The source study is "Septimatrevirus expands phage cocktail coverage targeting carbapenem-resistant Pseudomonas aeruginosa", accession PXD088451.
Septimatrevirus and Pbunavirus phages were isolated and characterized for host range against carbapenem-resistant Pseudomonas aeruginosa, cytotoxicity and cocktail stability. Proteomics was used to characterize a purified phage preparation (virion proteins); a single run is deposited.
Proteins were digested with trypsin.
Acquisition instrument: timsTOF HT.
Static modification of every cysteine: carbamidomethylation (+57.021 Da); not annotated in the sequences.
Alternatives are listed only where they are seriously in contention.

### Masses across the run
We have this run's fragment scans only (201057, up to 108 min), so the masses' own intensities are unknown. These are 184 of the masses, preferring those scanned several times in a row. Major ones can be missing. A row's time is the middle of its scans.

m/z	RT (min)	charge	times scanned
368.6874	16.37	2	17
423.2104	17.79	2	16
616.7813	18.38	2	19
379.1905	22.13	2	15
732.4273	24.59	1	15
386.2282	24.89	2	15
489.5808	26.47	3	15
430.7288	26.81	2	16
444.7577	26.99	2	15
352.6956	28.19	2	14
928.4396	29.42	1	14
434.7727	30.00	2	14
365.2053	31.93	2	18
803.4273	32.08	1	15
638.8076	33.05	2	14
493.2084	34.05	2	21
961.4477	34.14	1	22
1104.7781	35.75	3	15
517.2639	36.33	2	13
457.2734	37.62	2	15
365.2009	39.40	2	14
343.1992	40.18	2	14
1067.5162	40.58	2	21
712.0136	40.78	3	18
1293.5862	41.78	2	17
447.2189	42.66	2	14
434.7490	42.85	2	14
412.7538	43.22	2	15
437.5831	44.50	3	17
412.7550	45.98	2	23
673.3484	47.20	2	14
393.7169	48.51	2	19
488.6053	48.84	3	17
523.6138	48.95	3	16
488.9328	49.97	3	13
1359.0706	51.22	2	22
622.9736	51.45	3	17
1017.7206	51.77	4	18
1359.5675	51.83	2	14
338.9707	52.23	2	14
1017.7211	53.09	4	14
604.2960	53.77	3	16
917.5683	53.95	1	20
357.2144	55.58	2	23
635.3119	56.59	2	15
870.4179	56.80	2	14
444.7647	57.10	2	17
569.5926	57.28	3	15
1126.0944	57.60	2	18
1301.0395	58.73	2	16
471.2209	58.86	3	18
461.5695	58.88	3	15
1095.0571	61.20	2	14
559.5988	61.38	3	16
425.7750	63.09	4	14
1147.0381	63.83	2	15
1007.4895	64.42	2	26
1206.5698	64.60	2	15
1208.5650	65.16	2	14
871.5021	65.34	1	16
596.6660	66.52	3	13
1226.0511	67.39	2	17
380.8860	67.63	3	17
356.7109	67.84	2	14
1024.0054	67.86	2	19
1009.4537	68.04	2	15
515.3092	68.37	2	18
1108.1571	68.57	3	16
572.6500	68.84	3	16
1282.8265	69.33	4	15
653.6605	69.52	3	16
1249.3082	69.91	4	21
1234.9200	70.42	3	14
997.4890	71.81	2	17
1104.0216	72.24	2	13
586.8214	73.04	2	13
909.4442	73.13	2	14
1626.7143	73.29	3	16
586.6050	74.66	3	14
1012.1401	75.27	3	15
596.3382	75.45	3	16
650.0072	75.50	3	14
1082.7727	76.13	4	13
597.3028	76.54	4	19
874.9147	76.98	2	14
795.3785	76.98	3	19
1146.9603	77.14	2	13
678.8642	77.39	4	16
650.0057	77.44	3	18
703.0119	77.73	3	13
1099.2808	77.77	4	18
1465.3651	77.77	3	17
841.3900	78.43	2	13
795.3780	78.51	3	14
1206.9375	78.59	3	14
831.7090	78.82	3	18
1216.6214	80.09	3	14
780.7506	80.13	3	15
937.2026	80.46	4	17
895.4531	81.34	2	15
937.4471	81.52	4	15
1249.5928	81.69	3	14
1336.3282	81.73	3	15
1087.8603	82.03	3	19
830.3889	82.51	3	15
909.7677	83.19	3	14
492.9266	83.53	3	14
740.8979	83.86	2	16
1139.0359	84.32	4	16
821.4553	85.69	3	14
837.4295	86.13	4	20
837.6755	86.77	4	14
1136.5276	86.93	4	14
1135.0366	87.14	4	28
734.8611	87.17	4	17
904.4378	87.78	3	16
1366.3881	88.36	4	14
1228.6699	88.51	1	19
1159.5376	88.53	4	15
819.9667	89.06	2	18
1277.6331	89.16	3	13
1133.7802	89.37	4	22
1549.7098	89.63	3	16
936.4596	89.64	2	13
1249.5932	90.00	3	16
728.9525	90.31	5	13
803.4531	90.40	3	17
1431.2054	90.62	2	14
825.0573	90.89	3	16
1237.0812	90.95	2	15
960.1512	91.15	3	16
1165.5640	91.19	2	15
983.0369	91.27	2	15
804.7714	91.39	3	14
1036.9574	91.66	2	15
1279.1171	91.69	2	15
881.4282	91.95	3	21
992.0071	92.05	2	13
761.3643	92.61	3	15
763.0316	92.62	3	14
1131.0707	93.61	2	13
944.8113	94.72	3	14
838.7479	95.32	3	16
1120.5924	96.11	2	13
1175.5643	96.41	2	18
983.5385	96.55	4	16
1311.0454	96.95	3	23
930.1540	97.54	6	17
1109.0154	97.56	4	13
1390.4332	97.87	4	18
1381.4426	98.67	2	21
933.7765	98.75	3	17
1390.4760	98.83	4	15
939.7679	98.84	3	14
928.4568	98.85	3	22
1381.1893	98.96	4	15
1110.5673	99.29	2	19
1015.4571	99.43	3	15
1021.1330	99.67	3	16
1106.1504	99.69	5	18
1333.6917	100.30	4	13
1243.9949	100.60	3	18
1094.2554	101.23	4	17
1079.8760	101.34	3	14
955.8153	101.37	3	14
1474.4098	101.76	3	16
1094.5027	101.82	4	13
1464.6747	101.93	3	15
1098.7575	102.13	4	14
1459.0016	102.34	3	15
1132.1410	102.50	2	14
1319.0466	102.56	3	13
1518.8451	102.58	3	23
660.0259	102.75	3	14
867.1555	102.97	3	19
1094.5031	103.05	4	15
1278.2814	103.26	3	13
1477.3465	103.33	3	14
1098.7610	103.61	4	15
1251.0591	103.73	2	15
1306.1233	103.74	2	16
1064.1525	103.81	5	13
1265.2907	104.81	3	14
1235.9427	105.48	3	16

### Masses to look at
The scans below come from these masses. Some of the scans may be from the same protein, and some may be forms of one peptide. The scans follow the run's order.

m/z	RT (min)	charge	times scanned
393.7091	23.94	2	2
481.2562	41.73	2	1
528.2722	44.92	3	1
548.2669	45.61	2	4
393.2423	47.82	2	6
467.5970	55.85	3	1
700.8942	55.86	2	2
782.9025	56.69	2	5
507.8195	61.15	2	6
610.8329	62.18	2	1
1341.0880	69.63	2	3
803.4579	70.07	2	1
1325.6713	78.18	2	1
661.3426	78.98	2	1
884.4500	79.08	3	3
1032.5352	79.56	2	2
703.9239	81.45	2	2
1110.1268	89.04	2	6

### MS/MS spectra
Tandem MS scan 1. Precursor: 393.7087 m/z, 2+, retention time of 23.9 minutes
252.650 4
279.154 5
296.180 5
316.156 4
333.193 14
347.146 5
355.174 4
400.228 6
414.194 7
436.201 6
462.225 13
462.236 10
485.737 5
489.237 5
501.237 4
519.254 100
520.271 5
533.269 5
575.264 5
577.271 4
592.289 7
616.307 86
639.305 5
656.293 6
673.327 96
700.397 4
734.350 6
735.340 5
Peak assignments: y5 at 519.25, y7 at 673.33, y6 at 616.31, y3 at 333.19, y5-H2O at 501.24
Call: LGPGEASR (confidence 99%)

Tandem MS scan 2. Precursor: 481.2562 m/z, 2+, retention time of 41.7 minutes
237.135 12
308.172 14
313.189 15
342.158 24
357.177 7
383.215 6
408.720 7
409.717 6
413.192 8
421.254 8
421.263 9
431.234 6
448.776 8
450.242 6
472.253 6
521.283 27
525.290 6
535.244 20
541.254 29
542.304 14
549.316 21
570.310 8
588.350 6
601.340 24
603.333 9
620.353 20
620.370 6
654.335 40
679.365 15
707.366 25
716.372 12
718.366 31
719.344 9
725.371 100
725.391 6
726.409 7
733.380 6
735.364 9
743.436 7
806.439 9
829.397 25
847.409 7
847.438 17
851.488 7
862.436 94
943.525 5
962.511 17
Peak assignments: y7 at 725.37, y8 at 862.44, y6 at 654.34, y5 at 541.25, y2 at 342.16, b6 at 549.32, b7 at 620.35, internal ALGA at 313.19, b3 at 308.17, b2 at 237.14, b8 at 806.44, y3 at 413.19, b4 at 421.25, parent-H2O^2 at 472.25
Call: VHALGAAWH (confidence 99%)
Protein: Uncharacterized protein (A0A6M4B7A8, Pseudomonas phage Epa15)

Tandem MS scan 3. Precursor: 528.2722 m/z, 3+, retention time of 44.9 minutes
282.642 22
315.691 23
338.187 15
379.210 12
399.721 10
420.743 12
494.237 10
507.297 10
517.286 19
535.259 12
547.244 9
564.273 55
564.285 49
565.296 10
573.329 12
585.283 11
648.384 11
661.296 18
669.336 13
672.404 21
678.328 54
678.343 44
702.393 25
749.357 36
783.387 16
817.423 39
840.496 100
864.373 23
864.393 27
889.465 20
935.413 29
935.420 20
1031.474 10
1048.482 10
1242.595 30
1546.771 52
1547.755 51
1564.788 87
Peak assignments: y4 at 564.27, y5 at 678.33, y12^2 at 678.34, b8-NH3 at 817.42, y6 at 749.36, y11 at 1242.60, y7 at 864.39, b7-NH3 at 702.39, b6-H2O^2 at 315.69, y4^2 at 282.64, y8 at 935.42, b5-H2O at 517.29, y5-NH3 at 661.30, y2 at 338.19, y12-H2O^2 at 669.34, internal GHLA at 379.21, b6 at 648.38, y9-NH3 at 1031.47, y4-NH3 at 547.24
Call: QVIGHLAN(deam)ANPEYR (confidence 99%)

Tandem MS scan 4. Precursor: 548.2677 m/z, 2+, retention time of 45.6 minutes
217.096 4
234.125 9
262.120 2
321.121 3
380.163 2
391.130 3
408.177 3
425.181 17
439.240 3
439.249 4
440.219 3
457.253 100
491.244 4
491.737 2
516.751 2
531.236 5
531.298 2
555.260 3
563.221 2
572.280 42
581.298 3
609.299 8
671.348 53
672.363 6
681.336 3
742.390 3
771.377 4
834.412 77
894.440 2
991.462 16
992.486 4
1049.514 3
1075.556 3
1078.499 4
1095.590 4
Peak assignments: y4 at 457.25, y7 at 834.41, y6 at 671.35, y5 at 572.28, b3 at 425.18, a2 at 234.13, y8^2 at 491.24, y4-H2O at 439.24, internal VDPQ at 440.22, b2 at 262.12
Call: NFYVDPQGR (confidence 99%)
Protein: Uncharacterized protein (A0A6M4B7A8, Pseudomonas phage Epa15)

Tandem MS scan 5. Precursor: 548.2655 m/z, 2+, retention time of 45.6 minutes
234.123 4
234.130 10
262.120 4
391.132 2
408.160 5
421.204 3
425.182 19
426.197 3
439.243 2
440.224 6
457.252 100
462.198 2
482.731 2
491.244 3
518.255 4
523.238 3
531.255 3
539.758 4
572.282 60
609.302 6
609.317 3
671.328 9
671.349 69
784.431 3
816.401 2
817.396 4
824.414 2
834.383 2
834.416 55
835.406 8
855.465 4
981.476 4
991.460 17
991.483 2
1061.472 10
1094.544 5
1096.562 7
Same precursor as scan 4 and at about the same time. Shared peaks include scan 4's b2, b3, y4, y5, y6, y7 and y8^2.
Peak assignments: y4 at 457.25, y6 at 671.35, y5 at 572.28, y7 at 834.42, b3 at 425.18, y4-NH3 at 440.22, b3-NH3 at 408.16, b2 at 262.12, y8 at 981.48, parent-NH3^2 at 539.76, y7-NH3 at 817.40, a2 at 234.12, y8^2 at 491.24, y7-H2O at 816.40, y8-NH3^2 at 482.73, y4-H2O at 439.24
Call: NFYVDPQGR (confidence 99%)
Protein: Uncharacterized protein (A0A6M4B7A8, Pseudomonas phage Epa15)

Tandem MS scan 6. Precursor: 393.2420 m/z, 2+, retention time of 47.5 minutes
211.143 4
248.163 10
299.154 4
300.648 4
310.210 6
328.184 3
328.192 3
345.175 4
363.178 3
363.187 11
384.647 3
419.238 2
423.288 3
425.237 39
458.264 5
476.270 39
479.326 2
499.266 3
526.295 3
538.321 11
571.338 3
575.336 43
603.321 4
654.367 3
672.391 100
Peak assignments: y6 at 672.39, y5 at 575.34, y4 at 476.27, internal PVLD at 425.24, y3 at 363.19, b5 at 538.32, y2 at 248.16, b3 at 310.21, y4-H2O at 458.26, b2 at 211.14, y3-H2O at 345.18, y6-NH3^2 at 328.18
Call: LPVLDTK (confidence 95%)

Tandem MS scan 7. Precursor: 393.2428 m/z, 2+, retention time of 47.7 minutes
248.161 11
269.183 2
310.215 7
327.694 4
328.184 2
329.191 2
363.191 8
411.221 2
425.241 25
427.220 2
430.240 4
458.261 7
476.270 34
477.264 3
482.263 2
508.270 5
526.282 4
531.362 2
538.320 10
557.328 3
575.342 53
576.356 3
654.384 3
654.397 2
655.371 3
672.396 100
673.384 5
The same precursor as scan 6 and at about the same time. Recurring here: scan 6's b3, b5, y2, y3, y4, y5 and y6.
Peak assignments: y6 at 672.40, y5 at 575.34, y4 at 476.27, internal PVLD at 425.24, y2 at 248.16, b5 at 538.32, y3 at 363.19, y4-H2O at 458.26, b3 at 310.22, y6-H2O^2 at 327.69, y6-NH3 at 655.37, y5-H2O at 557.33, y6-H2O at 654.38, y6-NH3^2 at 328.18
Call: LPVLDTK (confidence 90%)

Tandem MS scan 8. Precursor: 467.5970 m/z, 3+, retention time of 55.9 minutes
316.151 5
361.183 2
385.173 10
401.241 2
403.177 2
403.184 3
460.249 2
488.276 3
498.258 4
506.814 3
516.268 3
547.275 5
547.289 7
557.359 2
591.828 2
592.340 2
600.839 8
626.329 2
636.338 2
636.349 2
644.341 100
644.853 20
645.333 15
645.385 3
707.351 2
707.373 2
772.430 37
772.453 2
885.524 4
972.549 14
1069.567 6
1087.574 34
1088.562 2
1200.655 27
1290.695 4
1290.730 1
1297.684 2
Peak assignments: y6 at 644.34, y7 at 772.43, y10 at 1087.57, y11 at 1200.66, y9 at 972.55, y11^2 at 600.84, y5 at 547.29, y10-H2O at 1069.57, internal SLD at 316.15, b5-H2O at 498.26, y8 at 885.52, b5 at 516.27, internal SLDS at 403.18, y11-H2O^2 at 591.83, y3 at 361.18, y4 at 460.25, y6-H2O at 626.33
Call: LSLDSIKPSVGER (confidence 99%)
Protein: Uncharacterized protein (A0A6M4B7A8, Pseudomonas phage Epa15)

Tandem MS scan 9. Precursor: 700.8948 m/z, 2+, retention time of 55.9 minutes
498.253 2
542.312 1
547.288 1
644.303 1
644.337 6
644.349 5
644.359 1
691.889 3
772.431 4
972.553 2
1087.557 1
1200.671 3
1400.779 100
Same neutral mass as scan 8, in a different charge state and at about the same time. Shared peaks include that scan's y5, y6, y7, y9, y10 and y11.
Peak assignments: parent at 1400.78, y6 at 644.34, y12^2 at 644.35, y7 at 772.43, y11 at 1200.67, parent-H2O^2 at 691.89, y9 at 972.55, b5-H2O at 498.25, y10 at 1087.56, y5 at 547.29
Call: LSLDSIKPSVGER (confidence 99%)
Protein: Uncharacterized protein (A0A6M4B7A8, Pseudomonas phage Epa15)

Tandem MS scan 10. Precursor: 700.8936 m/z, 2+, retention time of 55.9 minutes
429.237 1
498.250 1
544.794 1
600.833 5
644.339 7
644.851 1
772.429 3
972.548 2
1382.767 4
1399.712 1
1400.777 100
The same precursor as scan 9 and at about the same time. Shared peaks include scan 9's y6, y7 and y9.
Peak assignments: parent at 1400.78, y6 at 644.34, y11^2 at 600.83, y7 at 772.43, y9 at 972.55, b5-H2O at 498.25, b4 at 429.24
Call: LSLDSIKPSVGER (confidence 90%)
Protein: Uncharacterized protein (A0A6M4B7A8, Pseudomonas phage Epa15)

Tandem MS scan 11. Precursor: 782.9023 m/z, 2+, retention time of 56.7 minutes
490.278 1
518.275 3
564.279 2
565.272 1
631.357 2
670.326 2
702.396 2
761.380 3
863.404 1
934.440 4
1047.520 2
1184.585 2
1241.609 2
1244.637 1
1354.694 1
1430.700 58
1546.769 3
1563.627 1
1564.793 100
Peak assignments: parent at 1564.79, y8 at 934.44, b5 at 518.28, y11 at 1241.61, b6 at 631.36, y9 at 1047.52, y10 at 1184.59, y4 at 564.28, b7 at 702.40, y7 at 863.40, a5 at 490.28, y12 at 1354.69
Call: (pyro)-QVIGHLANANPEYR (confidence 90%)

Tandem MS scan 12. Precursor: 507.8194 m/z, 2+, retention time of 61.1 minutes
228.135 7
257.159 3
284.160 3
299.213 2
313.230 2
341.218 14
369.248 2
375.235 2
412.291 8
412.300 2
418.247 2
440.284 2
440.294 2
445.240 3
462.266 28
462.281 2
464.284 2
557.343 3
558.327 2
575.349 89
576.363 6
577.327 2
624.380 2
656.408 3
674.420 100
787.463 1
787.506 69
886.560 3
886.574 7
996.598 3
Peak assignments: y6 at 674.42, y5 at 575.35, y7 at 787.51, y4 at 462.27, b4 at 341.22, a5 at 412.29, b3 at 228.14, y8 at 886.57, y2-NH3 at 257.16, y4-NH3 at 445.24, y5-H2O at 557.34, y6-H2O at 656.41, b5 at 440.28, y3 at 375.24, y5-NH3 at 558.33
Call: GAVLVLSTVR (confidence 99%)
Protein: Uncharacterized protein (A0A6M4B7A8, Pseudomonas phage Epa15)

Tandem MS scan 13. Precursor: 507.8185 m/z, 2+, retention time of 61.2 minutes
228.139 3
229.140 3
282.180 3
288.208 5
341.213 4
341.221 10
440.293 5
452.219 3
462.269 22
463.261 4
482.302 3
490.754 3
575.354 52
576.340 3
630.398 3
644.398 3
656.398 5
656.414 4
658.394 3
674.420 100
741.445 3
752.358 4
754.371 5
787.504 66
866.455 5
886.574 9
Same precursor as scan 12 and at about the same time. Shared peaks include that scan's b4, b5, y4, y5, y6, y7 and y8.
Peak assignments: y6 at 674.42, y7 at 787.50, y5 at 575.35, y4 at 462.27, b4 at 341.22, y8 at 886.57, b5 at 440.29, y6-H2O at 656.41, b8 at 741.45
Call: GAVLVLSTVR (confidence 99%)
Protein: Uncharacterized protein (A0A6M4B7A8, Pseudomonas phage Epa15)

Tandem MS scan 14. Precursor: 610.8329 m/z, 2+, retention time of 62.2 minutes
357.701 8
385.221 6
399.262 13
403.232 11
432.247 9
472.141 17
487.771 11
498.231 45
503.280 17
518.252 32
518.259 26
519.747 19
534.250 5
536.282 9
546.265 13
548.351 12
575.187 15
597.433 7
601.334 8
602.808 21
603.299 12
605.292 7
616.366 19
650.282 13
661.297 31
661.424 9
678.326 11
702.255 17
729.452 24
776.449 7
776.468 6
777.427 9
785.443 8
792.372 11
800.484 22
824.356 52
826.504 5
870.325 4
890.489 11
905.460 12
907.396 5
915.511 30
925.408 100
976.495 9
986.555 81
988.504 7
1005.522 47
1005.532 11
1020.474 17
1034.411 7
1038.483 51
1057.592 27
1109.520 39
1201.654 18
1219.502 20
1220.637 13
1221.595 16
Peak assignments: y10 at 986.56, y9 at 915.51, y11 at 1057.59, y7 at 729.45, y8 at 800.48, y6 at 616.37, y5 at 503.28, y4 at 432.25, b6 at 605.29
Call: YAADALLAVDAK (confidence 99%)

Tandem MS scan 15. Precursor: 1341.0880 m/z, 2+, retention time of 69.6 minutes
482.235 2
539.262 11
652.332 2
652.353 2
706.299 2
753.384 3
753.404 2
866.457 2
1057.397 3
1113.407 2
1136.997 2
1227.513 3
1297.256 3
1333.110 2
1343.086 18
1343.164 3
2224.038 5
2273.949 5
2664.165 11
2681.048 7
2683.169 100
Peak assignments: y5 at 539.26, y7 at 753.38, y6 at 652.33, y8 at 866.46, b6 at 706.30, y4 at 482.24
Call: LDFDSQDSAASGDGN(deam)GYNLTLGGSYR (confidence 40%); alternatively LDFDSQDSAASGDGNGYN(deam)LTLGGSYR (confidence 15%)

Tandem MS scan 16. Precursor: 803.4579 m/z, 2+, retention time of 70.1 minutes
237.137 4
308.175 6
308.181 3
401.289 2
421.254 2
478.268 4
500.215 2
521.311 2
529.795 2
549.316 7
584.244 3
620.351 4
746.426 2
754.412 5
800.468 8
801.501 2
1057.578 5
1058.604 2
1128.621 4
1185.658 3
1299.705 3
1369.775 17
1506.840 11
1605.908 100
Against scan 2, the neutral mass is about 644.40 Da heavier. Shared peaks include that scan's b2, b3, b4, b6 and b7. Moved by the same mass: scan 2's y3 to 1057.58 (y8 here), y5 to 1185.66 (y10 here), y7 to 1369.78 (y12 here), y8 to 1506.84 (y13 here).
Peak assignments: parent at 1605.91, y12 at 1369.78, y13 at 1506.84, y6 at 800.47, b6 at 549.32, b3 at 308.18, y8 at 1057.58, b5 at 478.27, y9 at 1128.62, b7 at 620.35, b2 at 237.14, y10 at 1185.66, b4 at 421.25, y3 at 401.29
Call: VHALGAAWHYVLLR (confidence 99%)
Protein: Uncharacterized protein (A0A6M4B7A8, Pseudomonas phage Epa15)

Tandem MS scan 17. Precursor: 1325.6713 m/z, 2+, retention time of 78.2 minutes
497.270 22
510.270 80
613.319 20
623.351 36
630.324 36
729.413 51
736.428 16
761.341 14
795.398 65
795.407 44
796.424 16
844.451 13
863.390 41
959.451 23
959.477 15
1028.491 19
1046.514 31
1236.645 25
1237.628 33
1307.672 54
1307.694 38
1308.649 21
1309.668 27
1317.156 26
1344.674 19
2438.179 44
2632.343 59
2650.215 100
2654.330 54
Peak assignments: y4 at 510.27, y12 at 1307.67, b7 at 729.41, y23 at 2438.18, y5 at 623.35, b10 at 1046.51, parent-NH3^2 at 1317.16, y11 at 1236.65, b5-H2O at 497.27, b10-H2O at 1028.49, y6 at 736.43, b9 at 959.48, b8 at 844.45
Call: VLSNTTLDDSPTVAPNGTMLIYATR (confidence 90%)

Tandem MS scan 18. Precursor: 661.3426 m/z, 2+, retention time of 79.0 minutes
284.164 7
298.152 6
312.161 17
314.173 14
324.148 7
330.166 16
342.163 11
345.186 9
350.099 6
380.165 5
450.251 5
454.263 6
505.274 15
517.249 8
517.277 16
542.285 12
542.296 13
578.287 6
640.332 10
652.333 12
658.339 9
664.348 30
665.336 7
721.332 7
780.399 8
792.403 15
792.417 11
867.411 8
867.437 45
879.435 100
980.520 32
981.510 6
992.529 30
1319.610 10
Peak assignments: no ion series assigned
Call: not identified

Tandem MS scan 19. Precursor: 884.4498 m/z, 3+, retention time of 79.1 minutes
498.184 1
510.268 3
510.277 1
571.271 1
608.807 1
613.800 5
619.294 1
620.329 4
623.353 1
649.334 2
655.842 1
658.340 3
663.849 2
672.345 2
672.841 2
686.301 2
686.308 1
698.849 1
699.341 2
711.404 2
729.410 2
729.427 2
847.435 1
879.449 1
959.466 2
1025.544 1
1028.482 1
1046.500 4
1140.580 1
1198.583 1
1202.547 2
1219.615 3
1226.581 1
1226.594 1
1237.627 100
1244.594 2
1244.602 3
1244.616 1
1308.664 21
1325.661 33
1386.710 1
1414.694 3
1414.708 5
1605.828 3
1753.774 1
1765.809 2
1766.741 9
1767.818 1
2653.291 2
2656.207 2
Compared with scan 17, the neutral mass is about 1.00 Da heavier. The peaks in common include scan 17's b7, b9, b10, y4 and y5. Moved by the same mass: that scan's y11 to 1237.63, y12 to 1308.66.
Peak assignments: y11 at 1237.63, b13-H2O at 1325.66, y12 at 1308.66, b14 at 1414.71, b10 at 1046.50, b12 at 1244.60, y11-H2O at 1219.62, y15 at 1605.83, y4 at 510.27, b7-H2O at 711.40, b7 at 729.41, b9 at 959.47, b12-H2O at 1226.59, y5 at 623.35, b10-H2O at 1028.48, b18-NH3 at 1767.82, y10 at 1140.58, a14 at 1386.71, y9 at 1025.54
Call: VLSNTTLDDSPTVAPN(deam)GTMLIYATR (confidence 90%)

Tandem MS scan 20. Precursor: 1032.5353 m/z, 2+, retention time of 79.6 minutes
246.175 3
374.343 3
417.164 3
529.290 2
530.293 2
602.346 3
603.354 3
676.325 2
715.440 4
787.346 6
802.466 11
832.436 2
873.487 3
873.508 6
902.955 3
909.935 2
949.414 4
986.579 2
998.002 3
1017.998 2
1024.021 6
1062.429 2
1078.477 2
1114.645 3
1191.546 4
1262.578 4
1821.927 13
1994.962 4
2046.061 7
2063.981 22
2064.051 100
Peak assignments: parent at 2064.05, y16 at 1821.93, y7 at 802.47, b7 at 787.35, y8 at 873.51, parent-NH3^2 at 1024.02, y6 at 715.44, b11 at 1262.58, b10 at 1191.55, y10 at 1114.65, internal TAED at 417.16, y16-NH3^2 at 902.96, y5 at 602.35, b9 at 1078.48, y9 at 986.58
Call: LETAEDQYQLASLDQLVK (confidence 90%)

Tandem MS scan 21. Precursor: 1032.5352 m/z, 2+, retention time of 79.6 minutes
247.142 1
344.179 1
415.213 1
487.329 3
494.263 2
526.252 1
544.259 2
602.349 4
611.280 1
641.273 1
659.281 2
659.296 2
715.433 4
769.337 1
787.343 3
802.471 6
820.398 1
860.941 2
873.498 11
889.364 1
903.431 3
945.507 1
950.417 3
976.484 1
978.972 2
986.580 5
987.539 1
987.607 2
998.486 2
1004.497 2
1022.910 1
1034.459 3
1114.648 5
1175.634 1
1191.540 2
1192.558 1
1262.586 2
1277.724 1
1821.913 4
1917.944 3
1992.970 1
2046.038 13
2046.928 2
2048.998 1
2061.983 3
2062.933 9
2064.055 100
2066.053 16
The same precursor as scan 20 and at about the same time. Recurring here: scan 20's b11, y5, y6, y7, y8, y9, y10 and y16.
Peak assignments: parent at 2064.06, y8 at 873.50, y7 at 802.47, y9 at 986.58, y10 at 1114.65, y6 at 715.43, y5 at 602.35, y16 at 1821.91, b7 at 787.34, b8 at 950.42, y4 at 487.33, b17 at 1917.94, b6 at 659.28, b11 at 1262.59, b10 at 1191.54, b5 at 544.26, y15^2 at 860.94, b5-H2O at 526.25, b7-H2O at 769.34, b4 at 415.21, y11 at 1277.72, b6-H2O at 641.27, b3 at 344.18
Call: LETAEDQYQLASLDQLVK (confidence 99%)

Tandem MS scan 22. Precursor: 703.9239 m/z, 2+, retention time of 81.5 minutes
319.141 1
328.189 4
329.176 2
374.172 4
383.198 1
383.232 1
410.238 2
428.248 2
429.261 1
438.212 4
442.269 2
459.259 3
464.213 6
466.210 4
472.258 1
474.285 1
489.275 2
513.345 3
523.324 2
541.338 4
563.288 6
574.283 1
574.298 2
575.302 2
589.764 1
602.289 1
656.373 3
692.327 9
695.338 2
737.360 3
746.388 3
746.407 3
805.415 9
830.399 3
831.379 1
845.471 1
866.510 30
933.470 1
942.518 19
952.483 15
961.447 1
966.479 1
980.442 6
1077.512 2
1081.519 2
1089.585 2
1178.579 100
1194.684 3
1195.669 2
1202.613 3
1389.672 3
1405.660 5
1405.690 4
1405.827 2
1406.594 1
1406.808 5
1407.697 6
Peak assignments: y8 at 866.51, b6 at 541.34, y6 at 656.37, y12 at 1194.68, b5-H2O at 410.24, b6-H2O at 523.32, b5 at 428.25
Call: LVASGLPLPLDGVR (confidence 90%)
Probable co-eluting peptide: DLPEFIEVDMAK (2+, m/z 703.85): y5 at 563.29, y6 at 692.33, y7 at 805.42, y8 at 952.48, y9 at 1081.52, y10 at 1178.58

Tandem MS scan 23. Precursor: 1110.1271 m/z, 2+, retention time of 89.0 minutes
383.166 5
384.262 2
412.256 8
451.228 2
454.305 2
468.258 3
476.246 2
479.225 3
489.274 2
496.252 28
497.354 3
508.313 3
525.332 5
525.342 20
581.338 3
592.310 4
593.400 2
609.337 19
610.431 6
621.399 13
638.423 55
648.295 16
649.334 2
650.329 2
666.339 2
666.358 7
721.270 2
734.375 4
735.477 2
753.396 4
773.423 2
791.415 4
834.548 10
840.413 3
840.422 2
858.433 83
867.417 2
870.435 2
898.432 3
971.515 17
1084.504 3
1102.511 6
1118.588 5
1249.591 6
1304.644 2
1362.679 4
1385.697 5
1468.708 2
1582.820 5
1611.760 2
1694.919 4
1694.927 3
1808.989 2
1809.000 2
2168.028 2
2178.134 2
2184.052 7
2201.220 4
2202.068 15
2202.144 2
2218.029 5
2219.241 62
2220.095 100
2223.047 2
Peak assignments: parent at 2219.24, b6 at 638.42, b5 at 525.34, b6-NH3 at 621.40, b8 at 834.55, b4 at 412.26, a6 at 610.43, y14 at 1385.70, y16^2 at 791.42, y17 at 1694.92, y15-NH3^2 at 734.38, b5-NH3 at 508.31, internal NILI at 454.31, b7 at 735.48, a4 at 384.26
Call: LANILIPVPEAASSDVIQAAAR (confidence 60%)

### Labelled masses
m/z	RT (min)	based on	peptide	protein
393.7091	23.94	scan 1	LGPGEASR	-
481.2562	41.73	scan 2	VHALGAAWH	Uncharacterized protein (A0A6M4B7A8)
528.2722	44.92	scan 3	QVIGHLAN(deam)ANPEYR	-
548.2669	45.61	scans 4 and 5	NFYVDPQGR	Uncharacterized protein (A0A6M4B7A8)
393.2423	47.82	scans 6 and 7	LPVLDTK	-
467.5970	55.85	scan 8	LSLDSIKPSVGER	Uncharacterized protein (A0A6M4B7A8)
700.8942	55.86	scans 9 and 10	LSLDSIKPSVGER	Uncharacterized protein (A0A6M4B7A8)
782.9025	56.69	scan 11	(pyro)-QVIGHLANANPEYR	-
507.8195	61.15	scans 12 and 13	GAVLVLSTVR	Uncharacterized protein (A0A6M4B7A8)
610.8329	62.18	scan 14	YAADALLAVDAK	-
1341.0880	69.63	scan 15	LDFDSQDSAASGDGN(deam)GYNLTLGGSYR (only a guess)	-
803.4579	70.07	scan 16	VHALGAAWHYVLLR	Uncharacterized protein (A0A6M4B7A8)
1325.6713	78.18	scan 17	VLSNTTLDDSPTVAPNGTMLIYATR	-
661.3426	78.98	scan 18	unknown	-
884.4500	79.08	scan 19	VLSNTTLDDSPTVAPN(deam)GTMLIYATR	-
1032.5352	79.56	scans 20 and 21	LETAEDQYQLASLDQLVK	-
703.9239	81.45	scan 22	LVASGLPLPLDGVR	-
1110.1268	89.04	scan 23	LANILIPVPEAASSDVIQAAAR (uncertain)	-

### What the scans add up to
- Scans 2, 4, 5, 8, 9, 10, 12, 13 and 16: 5 peptides of Uncharacterized protein (A0A6M4B7A8, Pseudomonas phage Epa15). These scans cover residues 52-61, 82-95, 99-107 and 123-135 of its 140 residues.